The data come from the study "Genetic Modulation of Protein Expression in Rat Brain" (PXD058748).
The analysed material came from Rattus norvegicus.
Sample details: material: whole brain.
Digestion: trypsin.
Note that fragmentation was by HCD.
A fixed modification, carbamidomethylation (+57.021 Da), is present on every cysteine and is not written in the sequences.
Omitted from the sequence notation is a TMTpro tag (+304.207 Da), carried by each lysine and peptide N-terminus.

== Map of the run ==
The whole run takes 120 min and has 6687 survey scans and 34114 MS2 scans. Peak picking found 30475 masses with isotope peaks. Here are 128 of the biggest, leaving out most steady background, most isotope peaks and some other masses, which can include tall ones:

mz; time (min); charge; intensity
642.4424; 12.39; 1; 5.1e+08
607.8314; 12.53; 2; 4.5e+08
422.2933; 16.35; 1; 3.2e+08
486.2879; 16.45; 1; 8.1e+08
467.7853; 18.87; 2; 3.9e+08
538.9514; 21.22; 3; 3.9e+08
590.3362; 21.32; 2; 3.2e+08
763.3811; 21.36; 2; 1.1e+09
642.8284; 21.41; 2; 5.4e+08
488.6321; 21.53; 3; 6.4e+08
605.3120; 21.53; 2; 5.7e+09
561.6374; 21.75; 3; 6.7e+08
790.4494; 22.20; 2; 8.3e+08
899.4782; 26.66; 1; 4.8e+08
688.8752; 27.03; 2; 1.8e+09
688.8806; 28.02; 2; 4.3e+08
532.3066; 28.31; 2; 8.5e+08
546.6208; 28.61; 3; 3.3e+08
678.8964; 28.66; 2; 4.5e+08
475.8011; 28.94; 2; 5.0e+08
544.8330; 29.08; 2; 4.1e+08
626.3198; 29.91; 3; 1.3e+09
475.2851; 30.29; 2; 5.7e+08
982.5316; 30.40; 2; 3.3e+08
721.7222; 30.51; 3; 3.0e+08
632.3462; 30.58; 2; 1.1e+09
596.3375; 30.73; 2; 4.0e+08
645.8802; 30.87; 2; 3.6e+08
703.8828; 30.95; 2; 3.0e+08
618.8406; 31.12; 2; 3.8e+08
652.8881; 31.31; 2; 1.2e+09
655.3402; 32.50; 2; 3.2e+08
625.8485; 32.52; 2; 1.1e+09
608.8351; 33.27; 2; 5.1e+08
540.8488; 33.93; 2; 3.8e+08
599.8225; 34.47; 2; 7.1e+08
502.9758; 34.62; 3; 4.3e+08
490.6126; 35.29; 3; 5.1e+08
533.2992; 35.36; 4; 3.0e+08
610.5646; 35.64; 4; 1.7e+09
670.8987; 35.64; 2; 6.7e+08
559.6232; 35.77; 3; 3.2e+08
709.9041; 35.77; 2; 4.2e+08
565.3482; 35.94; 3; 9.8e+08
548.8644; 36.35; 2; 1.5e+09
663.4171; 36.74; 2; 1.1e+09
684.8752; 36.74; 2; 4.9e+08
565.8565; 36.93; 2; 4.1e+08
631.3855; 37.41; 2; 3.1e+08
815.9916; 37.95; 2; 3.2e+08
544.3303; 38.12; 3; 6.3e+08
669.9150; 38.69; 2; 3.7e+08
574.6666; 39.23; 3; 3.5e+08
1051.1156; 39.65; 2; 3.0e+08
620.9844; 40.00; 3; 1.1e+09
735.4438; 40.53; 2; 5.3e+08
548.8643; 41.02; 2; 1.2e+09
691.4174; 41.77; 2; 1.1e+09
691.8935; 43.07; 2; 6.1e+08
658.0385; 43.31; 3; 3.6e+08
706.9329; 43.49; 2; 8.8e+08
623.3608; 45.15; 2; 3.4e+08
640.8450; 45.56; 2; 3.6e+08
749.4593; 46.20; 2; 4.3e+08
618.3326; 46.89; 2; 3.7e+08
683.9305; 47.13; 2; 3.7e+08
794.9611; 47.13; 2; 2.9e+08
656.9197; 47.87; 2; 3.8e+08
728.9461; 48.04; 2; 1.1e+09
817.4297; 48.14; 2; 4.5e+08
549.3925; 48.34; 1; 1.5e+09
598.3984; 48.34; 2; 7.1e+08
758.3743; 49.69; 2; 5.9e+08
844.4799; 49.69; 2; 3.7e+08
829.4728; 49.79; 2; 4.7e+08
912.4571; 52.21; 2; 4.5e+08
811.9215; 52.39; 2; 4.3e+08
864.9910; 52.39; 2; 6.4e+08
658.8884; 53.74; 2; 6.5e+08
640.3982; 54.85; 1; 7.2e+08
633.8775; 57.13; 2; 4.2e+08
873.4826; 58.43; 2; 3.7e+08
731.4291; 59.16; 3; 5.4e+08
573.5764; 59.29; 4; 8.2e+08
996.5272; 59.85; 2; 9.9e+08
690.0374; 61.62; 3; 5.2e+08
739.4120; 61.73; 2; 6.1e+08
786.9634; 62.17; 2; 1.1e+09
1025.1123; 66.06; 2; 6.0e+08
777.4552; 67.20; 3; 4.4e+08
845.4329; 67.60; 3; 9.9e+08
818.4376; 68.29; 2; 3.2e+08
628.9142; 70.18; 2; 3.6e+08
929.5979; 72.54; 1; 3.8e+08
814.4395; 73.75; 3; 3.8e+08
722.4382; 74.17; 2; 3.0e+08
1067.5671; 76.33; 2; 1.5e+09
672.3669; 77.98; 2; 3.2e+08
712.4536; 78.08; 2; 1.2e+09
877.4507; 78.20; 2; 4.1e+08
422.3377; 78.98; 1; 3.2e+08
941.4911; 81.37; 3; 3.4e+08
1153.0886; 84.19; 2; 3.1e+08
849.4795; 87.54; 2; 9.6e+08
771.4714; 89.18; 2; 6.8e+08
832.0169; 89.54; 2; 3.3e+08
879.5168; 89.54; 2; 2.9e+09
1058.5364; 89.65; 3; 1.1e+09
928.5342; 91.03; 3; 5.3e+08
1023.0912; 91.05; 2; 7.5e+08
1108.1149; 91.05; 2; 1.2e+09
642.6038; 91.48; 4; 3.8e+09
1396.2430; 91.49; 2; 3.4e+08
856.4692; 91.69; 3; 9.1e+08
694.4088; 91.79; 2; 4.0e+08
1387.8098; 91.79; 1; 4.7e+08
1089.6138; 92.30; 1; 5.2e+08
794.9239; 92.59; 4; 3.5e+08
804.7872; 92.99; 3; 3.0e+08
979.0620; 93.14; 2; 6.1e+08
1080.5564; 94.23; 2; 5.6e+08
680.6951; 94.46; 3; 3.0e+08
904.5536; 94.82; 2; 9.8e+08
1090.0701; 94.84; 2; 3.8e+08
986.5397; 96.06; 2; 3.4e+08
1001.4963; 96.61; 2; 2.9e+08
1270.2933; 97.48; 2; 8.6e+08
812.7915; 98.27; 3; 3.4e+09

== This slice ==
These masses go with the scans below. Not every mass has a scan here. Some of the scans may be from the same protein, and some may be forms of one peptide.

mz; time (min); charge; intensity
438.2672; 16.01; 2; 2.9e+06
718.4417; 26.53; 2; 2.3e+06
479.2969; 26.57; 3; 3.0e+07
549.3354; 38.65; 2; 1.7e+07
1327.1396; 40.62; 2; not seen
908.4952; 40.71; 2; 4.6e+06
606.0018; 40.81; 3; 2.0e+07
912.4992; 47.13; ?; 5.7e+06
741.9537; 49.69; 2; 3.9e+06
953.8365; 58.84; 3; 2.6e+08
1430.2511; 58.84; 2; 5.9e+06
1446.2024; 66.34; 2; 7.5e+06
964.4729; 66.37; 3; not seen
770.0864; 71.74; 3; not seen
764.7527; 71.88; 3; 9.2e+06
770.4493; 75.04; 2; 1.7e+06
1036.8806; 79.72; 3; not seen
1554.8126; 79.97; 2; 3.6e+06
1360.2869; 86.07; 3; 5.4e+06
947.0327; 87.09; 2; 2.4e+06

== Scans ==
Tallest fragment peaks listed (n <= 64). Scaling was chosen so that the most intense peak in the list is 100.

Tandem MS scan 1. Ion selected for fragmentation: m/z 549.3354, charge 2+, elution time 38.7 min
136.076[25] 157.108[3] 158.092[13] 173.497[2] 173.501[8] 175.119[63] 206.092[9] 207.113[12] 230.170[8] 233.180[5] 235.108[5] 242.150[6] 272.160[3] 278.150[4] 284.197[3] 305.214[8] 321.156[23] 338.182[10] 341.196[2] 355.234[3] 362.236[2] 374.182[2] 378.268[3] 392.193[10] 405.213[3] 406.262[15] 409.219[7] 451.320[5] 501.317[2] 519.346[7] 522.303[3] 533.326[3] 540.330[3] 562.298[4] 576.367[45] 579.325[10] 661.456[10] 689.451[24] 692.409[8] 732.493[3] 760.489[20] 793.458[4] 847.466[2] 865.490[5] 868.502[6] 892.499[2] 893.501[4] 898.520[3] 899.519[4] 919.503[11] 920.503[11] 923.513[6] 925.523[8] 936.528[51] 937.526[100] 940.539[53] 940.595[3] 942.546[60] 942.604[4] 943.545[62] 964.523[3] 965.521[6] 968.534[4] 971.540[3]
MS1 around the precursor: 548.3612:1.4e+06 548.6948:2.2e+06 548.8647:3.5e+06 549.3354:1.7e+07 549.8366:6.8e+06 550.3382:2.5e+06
Candidate: TIGIAYR (confidence 0.99)
Source protein: Plasma membrane calcium-transporting ATPase 4 (Atp2b4, Q64542)
Matched peaks:
mz,ion
175.119,y1
576.367,b3
136.076,Y immonium
689.451,b4
321.156,y2-17
760.489,b5
406.262,b1
158.092,y1-17
392.193,y3-17
661.456,a4
579.325,y5
338.182,y2
692.409,y6
305.214,tag ion
409.219,y3
519.346,b2
242.150,internal-GIA
562.298,y5-17
540.330,precursor-18^2+
157.108,y1-18
284.197,internal-IGI
405.213,internal-GIAY
355.234,internal-IGIA
378.268,a1
522.303,y4
732.493,a5

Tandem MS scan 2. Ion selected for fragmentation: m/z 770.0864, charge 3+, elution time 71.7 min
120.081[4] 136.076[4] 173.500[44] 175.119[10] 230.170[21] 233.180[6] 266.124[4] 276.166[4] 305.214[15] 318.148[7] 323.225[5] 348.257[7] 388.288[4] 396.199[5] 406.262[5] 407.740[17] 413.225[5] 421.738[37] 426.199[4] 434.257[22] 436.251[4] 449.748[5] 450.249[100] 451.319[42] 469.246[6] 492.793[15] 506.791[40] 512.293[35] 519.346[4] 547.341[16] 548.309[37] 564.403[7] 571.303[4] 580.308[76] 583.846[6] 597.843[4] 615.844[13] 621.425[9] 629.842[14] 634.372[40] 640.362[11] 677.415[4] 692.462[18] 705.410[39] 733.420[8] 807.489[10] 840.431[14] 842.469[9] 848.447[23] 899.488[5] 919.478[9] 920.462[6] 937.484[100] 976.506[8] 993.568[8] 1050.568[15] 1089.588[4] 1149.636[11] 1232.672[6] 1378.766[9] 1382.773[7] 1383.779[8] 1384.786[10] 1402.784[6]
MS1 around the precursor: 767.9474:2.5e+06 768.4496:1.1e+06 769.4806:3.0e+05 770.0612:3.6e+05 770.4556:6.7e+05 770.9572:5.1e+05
Candidate: TIDAHGLM[Oxidation]VLPGGVDVHTR (confidence 0.99)
Source protein: Dihydropyrimidinase-related protein 4 (Dpysl4, Q62951)
Matched peaks:
mz,ion
450.249,b6^2+
937.484,y9
580.308,b8^2+
634.372,b3
506.791,b7^2+
705.410,b4
421.738,b5^2+
512.293,y4
305.214,tag ion
1050.568,y10
840.431,y8
629.842,b9^2+
1149.636,y11
175.119,y1
842.469,b5
919.478,y9-18
318.148,internal-GLM[Oxidation]
1232.672,y12-64
920.462,y9-17
1402.784,y14-64
469.246,y9^2+
899.488,b6
413.225,y3
396.199,y3-17
406.262,b1
677.415,a4
276.166,y2
519.346,b2
571.303,b8-18^2+
266.124,internal-AHG
426.199,internal-PGGVD

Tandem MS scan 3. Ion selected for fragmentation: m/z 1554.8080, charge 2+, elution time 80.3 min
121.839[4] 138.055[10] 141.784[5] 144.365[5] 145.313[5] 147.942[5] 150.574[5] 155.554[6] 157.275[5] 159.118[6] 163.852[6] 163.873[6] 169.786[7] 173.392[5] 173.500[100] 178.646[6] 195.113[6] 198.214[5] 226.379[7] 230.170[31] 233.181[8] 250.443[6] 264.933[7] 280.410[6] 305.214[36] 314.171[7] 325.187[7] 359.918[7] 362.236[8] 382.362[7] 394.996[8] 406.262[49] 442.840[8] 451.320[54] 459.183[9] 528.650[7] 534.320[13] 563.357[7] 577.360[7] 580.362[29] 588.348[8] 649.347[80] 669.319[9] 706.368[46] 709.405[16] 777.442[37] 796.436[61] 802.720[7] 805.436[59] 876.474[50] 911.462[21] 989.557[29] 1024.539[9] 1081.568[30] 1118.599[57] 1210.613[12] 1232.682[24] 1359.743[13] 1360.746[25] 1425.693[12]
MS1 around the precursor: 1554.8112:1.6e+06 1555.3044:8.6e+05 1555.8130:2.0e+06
Candidate: TQDGVALEIQPLNSQEGLDSEEK (confidence 0.99)
Source protein: Plasma membrane calcium-transporting ATPase 4 (Atp2b4, Q64542)
Matched peaks:
mz,ion
649.347,b3
796.436,y4
805.436,b5
1118.599,b8
451.320,y1
876.474,b6
406.262,b1
706.368,b4
777.442,a5
305.214,tag ion
1081.568,y7
989.557,b7
580.362,y2
911.462,y5
709.405,y3
1359.743,b10
534.320,b2
1210.613,y8
1425.693,y10
1024.539,y6
459.183,internal-NSQE
669.319,internal-PLNSQE
325.187,internal-PLN
314.171,internal-ALE

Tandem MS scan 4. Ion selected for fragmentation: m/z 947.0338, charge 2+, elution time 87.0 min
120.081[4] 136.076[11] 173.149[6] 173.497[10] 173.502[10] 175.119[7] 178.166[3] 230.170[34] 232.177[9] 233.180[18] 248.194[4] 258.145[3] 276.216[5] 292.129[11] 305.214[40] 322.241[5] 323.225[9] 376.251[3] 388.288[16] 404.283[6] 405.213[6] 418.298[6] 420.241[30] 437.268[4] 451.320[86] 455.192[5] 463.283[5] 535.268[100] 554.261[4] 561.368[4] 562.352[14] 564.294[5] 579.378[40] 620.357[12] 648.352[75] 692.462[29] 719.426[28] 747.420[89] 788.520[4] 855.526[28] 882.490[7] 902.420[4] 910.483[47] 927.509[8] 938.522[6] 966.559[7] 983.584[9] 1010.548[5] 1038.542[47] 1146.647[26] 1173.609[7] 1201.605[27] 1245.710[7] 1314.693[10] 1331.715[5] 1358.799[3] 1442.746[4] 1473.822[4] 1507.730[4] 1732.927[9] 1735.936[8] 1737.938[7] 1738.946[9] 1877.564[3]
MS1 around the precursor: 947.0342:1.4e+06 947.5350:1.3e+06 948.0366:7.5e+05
Candidate: DDLVYQYLQK (confidence 0.99)
Source protein: NHL repeat containing 2 (Nhlrc2, A0ABK0M4I3)
Matched peaks:
mz,ion
535.268,b2
747.420,b4
451.320,y1
648.352,b3
910.483,b5
1038.542,b6
305.214,tag ion
579.378,y2
420.241,b1
692.462,y3
719.426,a4
855.526,y4
1201.605,b7
1146.647,y6
562.352,y2-17
620.357,a3
292.129,internal-YQ
136.076,Y immonium
1314.693,b8
983.584,y5
1245.710,y7
966.559,y5-17
882.490,a5
1173.609,a7
405.213,internal-QYL
938.522,precursor-17^2+
1010.548,a6
455.192,internal-YQY
1442.746,b9
561.368,y2-18
1473.822,y9
554.261,internal-VYQY
1358.799,y8

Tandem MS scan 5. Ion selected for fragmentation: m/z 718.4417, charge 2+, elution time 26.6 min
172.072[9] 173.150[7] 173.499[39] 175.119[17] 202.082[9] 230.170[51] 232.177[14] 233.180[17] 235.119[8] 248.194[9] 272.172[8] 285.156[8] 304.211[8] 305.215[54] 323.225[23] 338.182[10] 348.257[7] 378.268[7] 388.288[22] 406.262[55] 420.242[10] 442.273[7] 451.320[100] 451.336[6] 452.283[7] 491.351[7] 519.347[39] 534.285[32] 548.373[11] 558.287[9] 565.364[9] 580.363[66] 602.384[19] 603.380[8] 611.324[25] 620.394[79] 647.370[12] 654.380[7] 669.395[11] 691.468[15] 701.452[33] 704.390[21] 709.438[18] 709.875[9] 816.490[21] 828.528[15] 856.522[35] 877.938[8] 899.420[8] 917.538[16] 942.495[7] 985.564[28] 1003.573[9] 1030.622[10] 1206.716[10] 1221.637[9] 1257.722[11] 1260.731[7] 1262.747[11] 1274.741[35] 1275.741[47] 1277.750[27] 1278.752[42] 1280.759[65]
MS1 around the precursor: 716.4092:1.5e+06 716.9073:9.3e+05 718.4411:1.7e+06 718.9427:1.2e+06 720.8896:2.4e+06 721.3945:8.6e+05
Candidate: TLTVHEK (confidence 0.95)
Source protein: WD40 repeat-containing protein SMU1 (Smu1, Q99M63)
Matched peaks:
mz,ion
451.320,y1
620.394,b3
580.363,y2
406.262,b1
305.215,tag ion
519.347,b2
856.522,b5
701.452,b4-18
985.564,b6
816.490,y4
602.384,b3-18
709.438,precursor-18^2+
917.538,y5
828.528,a5
1030.622,y6
338.182,internal-TVH
378.268,a1
491.351,a2

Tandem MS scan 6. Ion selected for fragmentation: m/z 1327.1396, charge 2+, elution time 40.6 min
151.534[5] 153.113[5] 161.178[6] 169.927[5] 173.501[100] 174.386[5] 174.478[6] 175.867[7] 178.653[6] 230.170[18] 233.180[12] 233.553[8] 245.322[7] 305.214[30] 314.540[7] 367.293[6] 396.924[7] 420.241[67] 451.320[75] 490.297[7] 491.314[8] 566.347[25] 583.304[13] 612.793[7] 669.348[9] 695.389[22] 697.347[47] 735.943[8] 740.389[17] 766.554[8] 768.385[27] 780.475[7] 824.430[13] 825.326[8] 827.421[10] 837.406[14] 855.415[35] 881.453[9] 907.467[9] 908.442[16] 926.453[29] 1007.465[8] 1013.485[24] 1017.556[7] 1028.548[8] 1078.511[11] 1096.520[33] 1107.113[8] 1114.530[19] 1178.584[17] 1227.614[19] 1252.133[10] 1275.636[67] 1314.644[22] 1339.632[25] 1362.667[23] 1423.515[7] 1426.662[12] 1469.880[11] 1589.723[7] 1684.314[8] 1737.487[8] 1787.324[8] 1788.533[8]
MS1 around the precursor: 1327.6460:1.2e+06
Candidate: DYNASASTISPPSSM[Oxidation]EEDK (confidence 0.99)
Source protein: Microtubule-associated protein 1B (Map1b, P15205)
Matched peaks:
mz,ion
451.320,y1
420.241,b1
1275.636,y9-64
697.347,b3
855.415,b5
1096.520,b8-18
305.214,tag ion
926.453,b6
768.385,b4
566.347,y2
1339.632,y9
1013.485,b7
1362.667,y10-64
695.389,y3
1314.644,b10
1227.614,b9
1114.530,b8
740.389,a4
1178.584,y8-64
908.442,b6-18
837.406,b5-18
824.430,y4
583.304,b2
1426.662,y10
827.421,a5
907.467,y5-64
669.348,a3

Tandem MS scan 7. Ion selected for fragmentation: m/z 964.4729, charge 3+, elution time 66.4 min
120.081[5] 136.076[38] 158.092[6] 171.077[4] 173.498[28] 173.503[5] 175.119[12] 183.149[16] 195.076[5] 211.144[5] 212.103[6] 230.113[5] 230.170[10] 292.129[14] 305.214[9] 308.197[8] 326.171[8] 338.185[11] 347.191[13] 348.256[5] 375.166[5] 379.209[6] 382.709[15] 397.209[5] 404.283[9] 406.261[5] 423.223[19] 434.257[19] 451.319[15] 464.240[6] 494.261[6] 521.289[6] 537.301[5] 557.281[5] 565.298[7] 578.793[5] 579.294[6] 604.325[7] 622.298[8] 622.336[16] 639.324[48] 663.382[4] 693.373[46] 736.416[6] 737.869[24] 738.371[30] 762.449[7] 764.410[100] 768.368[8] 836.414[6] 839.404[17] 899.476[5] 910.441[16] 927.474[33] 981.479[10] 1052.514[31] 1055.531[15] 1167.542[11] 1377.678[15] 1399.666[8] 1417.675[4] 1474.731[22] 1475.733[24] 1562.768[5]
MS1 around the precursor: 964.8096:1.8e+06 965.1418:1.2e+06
Candidate: ESTAAYQTSSSPPIDAAAAEPYGFR (confidence 0.99)
Source protein: Microtubule-associated protein 1B (Map1b, P15205)
Matched peaks:
mz,ion
764.410,b5
639.324,y5
693.373,b4
136.076,Y immonium
927.474,b6
1052.514,y10
738.371,y14^2+ M+1
1475.733,y14 M+1
737.869,y14^2+
1474.731,y14
434.257,b1
423.223,internal-PPID
839.404,y7
910.441,y8
622.336,b3
183.149,internal-PI-28
1055.531,b7
1377.678,y13
292.129,internal-YQ
175.119,y1
1167.542,y11
981.479,y9
305.214,tag ion
1399.666,b11-18
622.298,y5-17
768.368,y6
326.171,internal-PID
308.197,internal-PPI
565.298,internal-PPIDAA
604.325,b3-18
212.103,internal-QT-18
494.261,internal-PPIDA
736.416,a5
379.209,y3
521.289,b2
158.092,y1-17
406.261,a1
899.476,a6
397.209,internal-PIDA
120.081,F immonium
211.144,internal-PI
230.113,internal-QT
1417.675,b11

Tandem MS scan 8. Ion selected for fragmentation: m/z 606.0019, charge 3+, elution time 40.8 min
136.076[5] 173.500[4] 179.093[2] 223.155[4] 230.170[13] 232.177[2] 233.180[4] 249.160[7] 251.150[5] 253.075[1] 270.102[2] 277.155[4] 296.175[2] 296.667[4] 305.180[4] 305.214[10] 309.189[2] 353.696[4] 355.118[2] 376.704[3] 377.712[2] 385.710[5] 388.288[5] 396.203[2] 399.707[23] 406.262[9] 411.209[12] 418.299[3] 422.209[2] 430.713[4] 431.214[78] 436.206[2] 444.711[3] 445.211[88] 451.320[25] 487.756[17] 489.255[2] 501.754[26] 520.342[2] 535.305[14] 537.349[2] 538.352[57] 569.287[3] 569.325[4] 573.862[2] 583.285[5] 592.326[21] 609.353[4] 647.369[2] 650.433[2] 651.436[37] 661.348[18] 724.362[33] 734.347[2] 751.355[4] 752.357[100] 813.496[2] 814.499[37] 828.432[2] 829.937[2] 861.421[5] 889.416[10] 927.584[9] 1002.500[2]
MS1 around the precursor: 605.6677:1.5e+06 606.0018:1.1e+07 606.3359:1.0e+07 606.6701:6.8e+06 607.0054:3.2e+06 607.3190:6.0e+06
Candidate: TEGCHLYLSK (confidence 0.99)
Source protein: Adenylyl cyclase-associated protein 2 (Cap2, P52481)
Matched peaks:
mz,ion
752.357,b4
445.211,b5^2+
538.352,y2
651.436,y3
814.499,y4
724.362,a4
501.754,b6^2+
451.320,y1
592.326,b3
535.305,b2
305.214,tag ion
889.416,b5
406.262,b1
927.584,y5
249.160,internal-LY-28
583.285,b7^2+
251.150,internal-HL
861.421,a5
136.076,Y immonium
223.155,internal-HL-28
277.155,internal-LY
355.118,internal-GCH
1002.500,b6
734.347,b4-18
520.342,y2-18
436.206,b5-18^2+

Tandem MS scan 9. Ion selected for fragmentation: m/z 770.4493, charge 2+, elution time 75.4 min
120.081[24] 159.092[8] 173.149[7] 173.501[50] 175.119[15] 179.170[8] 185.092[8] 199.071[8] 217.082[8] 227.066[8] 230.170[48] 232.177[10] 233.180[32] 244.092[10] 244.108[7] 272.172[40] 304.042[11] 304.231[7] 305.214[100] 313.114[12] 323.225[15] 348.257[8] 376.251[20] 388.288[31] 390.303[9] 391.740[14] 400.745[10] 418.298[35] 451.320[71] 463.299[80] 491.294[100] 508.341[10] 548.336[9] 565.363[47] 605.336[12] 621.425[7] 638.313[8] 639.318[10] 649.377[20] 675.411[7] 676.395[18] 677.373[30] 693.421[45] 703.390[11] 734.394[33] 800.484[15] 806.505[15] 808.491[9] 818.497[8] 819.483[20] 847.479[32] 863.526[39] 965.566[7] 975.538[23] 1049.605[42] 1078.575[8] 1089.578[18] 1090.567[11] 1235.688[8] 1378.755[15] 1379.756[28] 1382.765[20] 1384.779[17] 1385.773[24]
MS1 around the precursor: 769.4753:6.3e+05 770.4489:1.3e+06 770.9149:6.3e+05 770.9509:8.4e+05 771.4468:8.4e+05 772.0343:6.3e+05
Candidate: WWGLQNK (confidence 0.99)
Source protein: Phosphatidylinositol transfer protein alpha isoform (Pitpna, P16446)
Matched peaks:
mz,ion
305.214,tag ion
491.294,b1
463.299,a1
451.320,y1
565.363,y2
693.421,y3
1049.605,y6
863.526,y5
734.394,b3
847.479,b4
677.373,b2
975.538,b5
649.377,a2
819.483,a4
676.395,y3-17
1089.578,b6
806.505,y4
548.336,y2-17
159.092,W immonium
675.411,y3-18
244.108,internal-WG

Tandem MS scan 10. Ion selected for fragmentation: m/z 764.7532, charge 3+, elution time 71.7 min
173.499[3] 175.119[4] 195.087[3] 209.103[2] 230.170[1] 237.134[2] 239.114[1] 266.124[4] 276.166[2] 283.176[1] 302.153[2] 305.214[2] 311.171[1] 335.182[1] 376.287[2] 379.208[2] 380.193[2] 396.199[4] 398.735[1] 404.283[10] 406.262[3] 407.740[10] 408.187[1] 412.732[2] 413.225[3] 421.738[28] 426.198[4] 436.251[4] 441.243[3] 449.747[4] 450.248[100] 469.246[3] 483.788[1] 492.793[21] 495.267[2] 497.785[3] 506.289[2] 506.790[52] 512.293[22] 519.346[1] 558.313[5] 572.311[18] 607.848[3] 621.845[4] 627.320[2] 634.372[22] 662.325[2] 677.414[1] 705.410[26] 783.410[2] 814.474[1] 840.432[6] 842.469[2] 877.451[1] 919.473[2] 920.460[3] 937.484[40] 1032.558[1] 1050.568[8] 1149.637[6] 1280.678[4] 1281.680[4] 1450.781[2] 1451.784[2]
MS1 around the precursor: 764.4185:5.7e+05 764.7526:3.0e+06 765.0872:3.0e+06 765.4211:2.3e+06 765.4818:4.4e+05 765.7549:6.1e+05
Compared with scan 2, the neutral mass is about 16.00 Da lighter. The peaks in common include scan 2's y2, y3, y4, y8, y9, y9^2+, y10 and y11. Moved by the same mass, divided by the ion's charge: that scan's b8^2+ to 572.311, b9^2+ to 621.845.
Candidate: TIDAHGLMVLPGGVDVHTR (confidence 0.99)
Source protein: Dihydropyrimidinase-related protein 4 (Dpysl4, Q62951)
Matched peaks:
mz,ion
450.248,b6^2+
506.790,b7^2+
937.484,y9
421.738,b5^2+
705.410,b4
634.372,b3
512.293,y4
572.311,b8^2+
1050.568,y10
1149.637,y11
840.432,y8
426.198,internal-PGGVD
266.124,internal-AHG
396.199,y3-17
1281.680,y12 M+1
175.119,y1
621.845,b9^2+
1280.678,y12
195.087,internal-HG
406.262,b1
413.225,y3
469.246,y9^2+
497.785,b7-18^2+
441.243,b6-18^2+
920.460,y9-17
627.320,y5
305.214,tag ion
237.134,internal-VH
1451.784,y14 M+1
209.103,internal-AH
919.473,y9-18
783.410,y7
276.166,y2
1450.781,y14
842.469,b5
379.208,internal-AHGL
412.732,b5-18^2+
302.153,internal-GLM
495.267,y4-17
239.114,internal-HT
677.414,a4
1032.558,y10-18
519.346,b2
311.171,internal-PGGV
814.474,a5

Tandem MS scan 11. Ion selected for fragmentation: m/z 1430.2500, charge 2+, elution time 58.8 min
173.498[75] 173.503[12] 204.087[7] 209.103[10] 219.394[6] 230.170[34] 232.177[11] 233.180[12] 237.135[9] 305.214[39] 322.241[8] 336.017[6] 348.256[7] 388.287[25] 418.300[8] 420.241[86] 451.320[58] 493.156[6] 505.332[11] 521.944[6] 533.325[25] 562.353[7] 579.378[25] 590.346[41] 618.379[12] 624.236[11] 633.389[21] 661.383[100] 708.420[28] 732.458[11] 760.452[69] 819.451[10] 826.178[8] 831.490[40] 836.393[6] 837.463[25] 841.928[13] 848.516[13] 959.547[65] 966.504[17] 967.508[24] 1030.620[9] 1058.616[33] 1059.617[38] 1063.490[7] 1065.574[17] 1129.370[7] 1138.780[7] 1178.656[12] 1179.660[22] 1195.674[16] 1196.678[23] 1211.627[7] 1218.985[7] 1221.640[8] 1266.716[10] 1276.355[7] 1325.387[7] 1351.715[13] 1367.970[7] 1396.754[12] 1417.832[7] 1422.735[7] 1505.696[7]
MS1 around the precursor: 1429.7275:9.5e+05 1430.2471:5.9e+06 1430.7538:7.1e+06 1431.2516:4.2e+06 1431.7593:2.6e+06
Candidate: DLGAVAQVHAENGDIVEEEQK (confidence 0.99)
Source protein: Dihydropyrimidinase-related protein 4 (Dpysl4, Q62951)
Matched peaks:
mz,ion
661.383,b4
420.241,b1
760.452,b5
959.547,b7
451.320,y1
590.346,b3
831.490,b6
305.214,tag ion
1059.617,b8 M+1
1058.616,b8
708.420,y3
837.463,y4
533.325,b2
579.378,y2
1196.678,b9 M+1
633.389,a4
1065.574,y6
966.504,y5
1195.674,b9
1178.656,y7
505.332,a2
732.458,a5
819.451,y4-18
209.103,internal-HA
1266.716,b10
237.135,internal-VH
1030.620,a8
562.353,a3
1211.627,y20-18^2+

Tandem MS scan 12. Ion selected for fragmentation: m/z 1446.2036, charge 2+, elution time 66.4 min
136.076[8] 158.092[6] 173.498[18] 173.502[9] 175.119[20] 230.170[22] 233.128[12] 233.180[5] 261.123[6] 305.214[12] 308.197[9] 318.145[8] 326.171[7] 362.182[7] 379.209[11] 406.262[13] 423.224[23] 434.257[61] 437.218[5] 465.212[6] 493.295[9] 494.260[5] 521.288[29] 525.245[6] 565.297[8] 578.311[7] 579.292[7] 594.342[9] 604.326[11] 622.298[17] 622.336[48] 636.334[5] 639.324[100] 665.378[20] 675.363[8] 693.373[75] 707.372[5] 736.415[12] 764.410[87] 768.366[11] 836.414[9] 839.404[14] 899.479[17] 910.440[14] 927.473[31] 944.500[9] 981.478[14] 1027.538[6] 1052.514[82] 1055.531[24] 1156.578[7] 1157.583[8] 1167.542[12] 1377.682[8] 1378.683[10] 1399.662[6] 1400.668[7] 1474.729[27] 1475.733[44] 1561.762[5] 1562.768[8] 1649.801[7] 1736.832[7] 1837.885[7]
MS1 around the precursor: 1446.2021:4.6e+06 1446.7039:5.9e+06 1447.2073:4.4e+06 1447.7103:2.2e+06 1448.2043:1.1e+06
The same neutral mass as scan 7, at another charge and at about the same time. The peaks in common include that scan's y6, y7, y8, y9, y10, y11, y13 and y14.
Candidate: ESTAAYQTSSSPPIDAAAAEPYGFR (confidence 0.99)
Source protein: Microtubule-associated protein 1B (Map1b, P15205)
Matched peaks:
mz,ion
639.324,y5
764.410,b5
1052.514,y10
693.373,b4
434.257,b1
622.336,b3
1475.733,y14 M+1
927.473,b6
521.288,b2
1474.729,y14
1055.531,b7
423.224,internal-PPID
665.378,a4
175.119,y1
622.298,y5-17
899.479,a6
910.440,y8
839.404,y7
981.478,y9
406.262,a1
305.214,tag ion
1167.542,y11
736.415,a5
233.128,internal-PY-28
604.326,b3-18
768.366,y6
379.209,y3
1378.683,y13 M+1
594.342,a3
493.295,a2
308.197,internal-PPI
318.145,internal-PYG
565.297,internal-PPIDAA
1377.682,y13
1562.768,y15 M+1
136.076,Y immonium
1157.583,b8 M+1
675.363,b4-18
362.182,y3-17
1156.578,b8
1400.668,b11-18 M+1
326.171,internal-PID
261.123,internal-PY
1399.662,b11-18
465.212,internal-PYGF
158.092,y1-17
525.245,y4-17
1027.538,a7
494.260,internal-PPIDA
1561.762,y15

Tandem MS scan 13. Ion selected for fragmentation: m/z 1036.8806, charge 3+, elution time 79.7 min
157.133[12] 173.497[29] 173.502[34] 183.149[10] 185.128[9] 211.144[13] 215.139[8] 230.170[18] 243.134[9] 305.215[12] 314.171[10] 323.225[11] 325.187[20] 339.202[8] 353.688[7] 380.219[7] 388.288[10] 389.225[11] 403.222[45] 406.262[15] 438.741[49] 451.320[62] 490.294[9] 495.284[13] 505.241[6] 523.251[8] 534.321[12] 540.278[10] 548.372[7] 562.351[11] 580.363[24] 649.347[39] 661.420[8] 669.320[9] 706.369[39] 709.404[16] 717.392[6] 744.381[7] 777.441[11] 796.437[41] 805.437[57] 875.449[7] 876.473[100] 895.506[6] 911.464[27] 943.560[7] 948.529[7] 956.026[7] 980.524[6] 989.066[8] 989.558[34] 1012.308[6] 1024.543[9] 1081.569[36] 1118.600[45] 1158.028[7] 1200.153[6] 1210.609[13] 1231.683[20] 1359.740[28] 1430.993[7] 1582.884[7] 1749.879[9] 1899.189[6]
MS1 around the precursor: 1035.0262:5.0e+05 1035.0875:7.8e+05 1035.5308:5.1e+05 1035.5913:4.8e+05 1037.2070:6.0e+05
Same neutral mass as scan 3, at another charge. The peaks in common include that scan's y1, y2, y3, y4, y5, y6, y7 and y8.
Candidate: TQDGVALEIQPLNSQEGLDSEEK (confidence 0.99)
Source protein: Plasma membrane calcium-transporting ATPase 4 (Atp2b4, Q64542)
Matched peaks:
mz,ion
876.473,b6
451.320,y1
805.437,b5
1118.600,b8
796.437,y4
649.347,b3
706.369,b4
1081.569,y7
989.558,b7
1359.740,b10
911.464,y5
580.363,y2
1231.683,b9
325.187,internal-PLN
709.404,y3
406.262,b1
1210.609,y8
211.144,internal-PL
157.133,internal-AL-28
305.215,tag ion
534.321,b2
562.351,y2-18
777.441,a5
540.278,internal-PLNSQ
314.171,internal-ALE
183.149,internal-PL-28
1749.879,y13
669.320,internal-PLNSQE
1024.543,y6
185.128,internal-AL
243.134,internal-LE
215.139,internal-LE-28
339.202,internal-IQP
875.449,y13^2+

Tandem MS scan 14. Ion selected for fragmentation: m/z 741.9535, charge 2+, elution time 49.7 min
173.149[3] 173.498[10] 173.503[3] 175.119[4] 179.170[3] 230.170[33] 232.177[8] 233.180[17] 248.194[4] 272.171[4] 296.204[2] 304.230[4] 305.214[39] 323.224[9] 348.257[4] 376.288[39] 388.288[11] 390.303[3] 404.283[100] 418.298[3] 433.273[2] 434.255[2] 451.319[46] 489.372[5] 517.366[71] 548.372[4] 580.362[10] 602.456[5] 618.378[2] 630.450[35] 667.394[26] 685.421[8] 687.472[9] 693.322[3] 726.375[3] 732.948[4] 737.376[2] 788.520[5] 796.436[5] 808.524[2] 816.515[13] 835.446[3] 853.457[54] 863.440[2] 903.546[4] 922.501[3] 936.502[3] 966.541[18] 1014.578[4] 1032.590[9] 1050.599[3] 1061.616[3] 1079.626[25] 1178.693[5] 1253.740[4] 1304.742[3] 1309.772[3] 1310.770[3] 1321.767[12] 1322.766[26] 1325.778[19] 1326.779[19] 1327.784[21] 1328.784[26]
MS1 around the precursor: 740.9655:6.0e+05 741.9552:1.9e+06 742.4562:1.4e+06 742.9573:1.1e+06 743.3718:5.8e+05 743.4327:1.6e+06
Candidate: VLIGESEK (confidence 0.99)
Source protein: Double-stranded RNA-specific adenosine deaminase (Adar, P55266)
Matched peaks:
mz,ion
404.283,b1
517.366,b2
853.457,y5
451.319,y1
376.288,a1
305.214,tag ion
630.450,b3
667.394,y3
1079.626,y7
966.541,y6
816.515,b5
580.362,y2
687.472,b4
1032.590,b7
788.520,a5
796.436,y4
602.456,a3
489.372,a2
903.546,b6
1014.578,b7-18
732.948,precursor-18^2+
835.446,y5-18
1061.616,y7-18

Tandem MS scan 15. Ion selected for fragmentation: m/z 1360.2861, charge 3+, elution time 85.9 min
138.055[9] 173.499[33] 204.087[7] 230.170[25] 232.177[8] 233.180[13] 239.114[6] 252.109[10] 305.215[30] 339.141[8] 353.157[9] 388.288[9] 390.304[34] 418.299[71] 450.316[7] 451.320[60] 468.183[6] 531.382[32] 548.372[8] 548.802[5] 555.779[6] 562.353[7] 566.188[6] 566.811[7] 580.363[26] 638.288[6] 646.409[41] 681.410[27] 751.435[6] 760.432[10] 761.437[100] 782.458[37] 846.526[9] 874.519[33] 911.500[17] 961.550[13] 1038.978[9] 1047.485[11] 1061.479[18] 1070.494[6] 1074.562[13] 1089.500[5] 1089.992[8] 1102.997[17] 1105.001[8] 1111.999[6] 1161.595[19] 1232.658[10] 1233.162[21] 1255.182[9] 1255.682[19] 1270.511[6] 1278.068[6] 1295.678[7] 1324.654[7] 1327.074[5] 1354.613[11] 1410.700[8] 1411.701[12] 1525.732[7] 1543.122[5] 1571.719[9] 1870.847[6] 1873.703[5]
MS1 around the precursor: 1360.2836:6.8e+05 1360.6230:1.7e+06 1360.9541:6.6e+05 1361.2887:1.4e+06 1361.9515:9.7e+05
Candidate: LLDDISNGYDDTEDGGHTLGDCSYSYETTEK (confidence 0.99)
Source protein: Microtubule-associated protein 1B (Map1b, P15205)
Matched peaks:
mz,ion
761.437,b4
418.299,b1
451.320,y1
646.409,b3
782.458,y4
390.304,a1
874.519,b5
531.382,b2
305.215,tag ion
681.410,y3
580.363,y2
1161.595,y7
1061.479,b17^2+
1102.997,b18-18^2+
911.500,y5
1074.562,y6
961.550,b6
1411.701,y9
1354.613,precursor-17^3+
252.109,internal-GGH
1038.978,y15-18^2+
1571.719,y10
846.526,a5
353.157,internal-GGHT
1410.700,b10
1105.001,y17^2+
1295.678,b9
1324.654,y8
1525.732,b11
562.353,y2-18
1111.999,b18^2+
1870.847,b14
239.114,internal-HT

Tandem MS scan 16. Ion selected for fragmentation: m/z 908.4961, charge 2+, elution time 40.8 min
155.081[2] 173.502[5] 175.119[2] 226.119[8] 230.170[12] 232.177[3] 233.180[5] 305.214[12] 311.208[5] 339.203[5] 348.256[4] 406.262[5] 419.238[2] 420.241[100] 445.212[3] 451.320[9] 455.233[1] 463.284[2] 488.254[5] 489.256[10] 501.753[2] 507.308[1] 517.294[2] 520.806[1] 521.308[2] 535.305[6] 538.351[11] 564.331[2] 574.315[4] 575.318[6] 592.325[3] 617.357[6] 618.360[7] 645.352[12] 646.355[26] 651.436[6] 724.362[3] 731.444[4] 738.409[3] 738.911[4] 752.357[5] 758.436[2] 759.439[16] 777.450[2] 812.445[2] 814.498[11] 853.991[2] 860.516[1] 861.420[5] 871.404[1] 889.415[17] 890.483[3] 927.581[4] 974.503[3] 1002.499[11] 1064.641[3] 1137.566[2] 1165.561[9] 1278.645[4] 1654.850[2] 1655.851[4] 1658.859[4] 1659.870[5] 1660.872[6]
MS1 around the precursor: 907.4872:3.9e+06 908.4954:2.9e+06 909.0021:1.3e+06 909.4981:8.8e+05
Same neutral mass as scan 8, in a different charge state and at about the same time. Shared peaks include that scan's b5^2+, b6, b6^2+, y1, y2, y3, y4 and y5.
Candidate: TEGCHLYLSK (confidence 0.99)
Source protein: Adenylyl cyclase-associated protein 2 (Cap2, P52481)
Matched peaks:
mz,ion
889.415,b5
305.214,tag ion
814.498,y4
538.351,y2
1002.499,b6
1165.561,b7
451.320,y1
535.305,b2
651.436,y3
861.420,a5
752.357,b4
406.262,b1
574.315,b3-18
927.581,y5
1278.645,b8
445.212,b5^2+
592.325,b3
1064.641,y6
974.503,a6
724.362,a4
1137.566,a7
564.331,a3
517.294,b2-18
501.753,b6^2+
507.308,a2
871.404,b5-18

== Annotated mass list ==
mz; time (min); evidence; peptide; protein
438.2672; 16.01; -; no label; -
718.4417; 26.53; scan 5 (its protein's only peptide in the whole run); TLTVHEK; Smu1 (rests on one peptide)
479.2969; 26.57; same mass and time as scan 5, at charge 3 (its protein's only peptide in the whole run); TLTVHEK; Smu1 (rests on one peptide)
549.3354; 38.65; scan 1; TIGIAYR; Atp2b4
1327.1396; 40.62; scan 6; DYNASASTISPPSSM[Oxidation]EEDK; Map1b
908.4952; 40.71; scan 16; TEGCHLYLSK; Cap2
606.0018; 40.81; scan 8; TEGCHLYLSK; Cap2
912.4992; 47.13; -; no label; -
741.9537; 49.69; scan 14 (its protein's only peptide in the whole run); VLIGESEK; Adar (rests on one peptide)
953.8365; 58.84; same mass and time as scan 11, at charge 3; DLGAVAQVHAENGDIVEEEQK; Dpysl4
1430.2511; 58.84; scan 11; DLGAVAQVHAENGDIVEEEQK; Dpysl4
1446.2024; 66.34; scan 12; ESTAAYQTSSSPPIDAAAAEPYGFR; Map1b
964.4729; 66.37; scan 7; ESTAAYQTSSSPPIDAAAAEPYGFR; Map1b
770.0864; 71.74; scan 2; TIDAHGLM[Oxidation]VLPGGVDVHTR; Dpysl4
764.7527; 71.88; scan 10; TIDAHGLMVLPGGVDVHTR; Dpysl4
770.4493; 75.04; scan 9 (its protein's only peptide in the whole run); WWGLQNK; Pitpna (rests on one peptide)
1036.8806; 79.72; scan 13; TQDGVALEIQPLNSQEGLDSEEK; Atp2b4
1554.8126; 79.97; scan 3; TQDGVALEIQPLNSQEGLDSEEK; Atp2b4
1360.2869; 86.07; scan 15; LLDDISNGYDDTEDGGHTLGDCSYSYETTEK; Map1b
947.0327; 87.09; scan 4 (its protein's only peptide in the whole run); DDLVYQYLQK; Nhlrc2 (rests on one peptide)

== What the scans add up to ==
- Scans 1, 3 and 13: 2 peptides of Plasma membrane calcium-transporting ATPase 4 (Atp2b4, Q64542). These scans cover residues 315-337 and 637-643 of its 1203 residues.
- Scans 2, 10 and 11: 2 peptides of Dihydropyrimidinase-related protein 4 (Dpysl4, Q62951). These scans cover residues 49-67 and 182-202 of its 564 residues.
- Scans 6, 7, 12 and 15: 3 peptides of Microtubule-associated protein 1B (Map1b, P15205). These scans cover residues 1192-1210, 1802-1826 and 1976-2006 of its 2461 residues.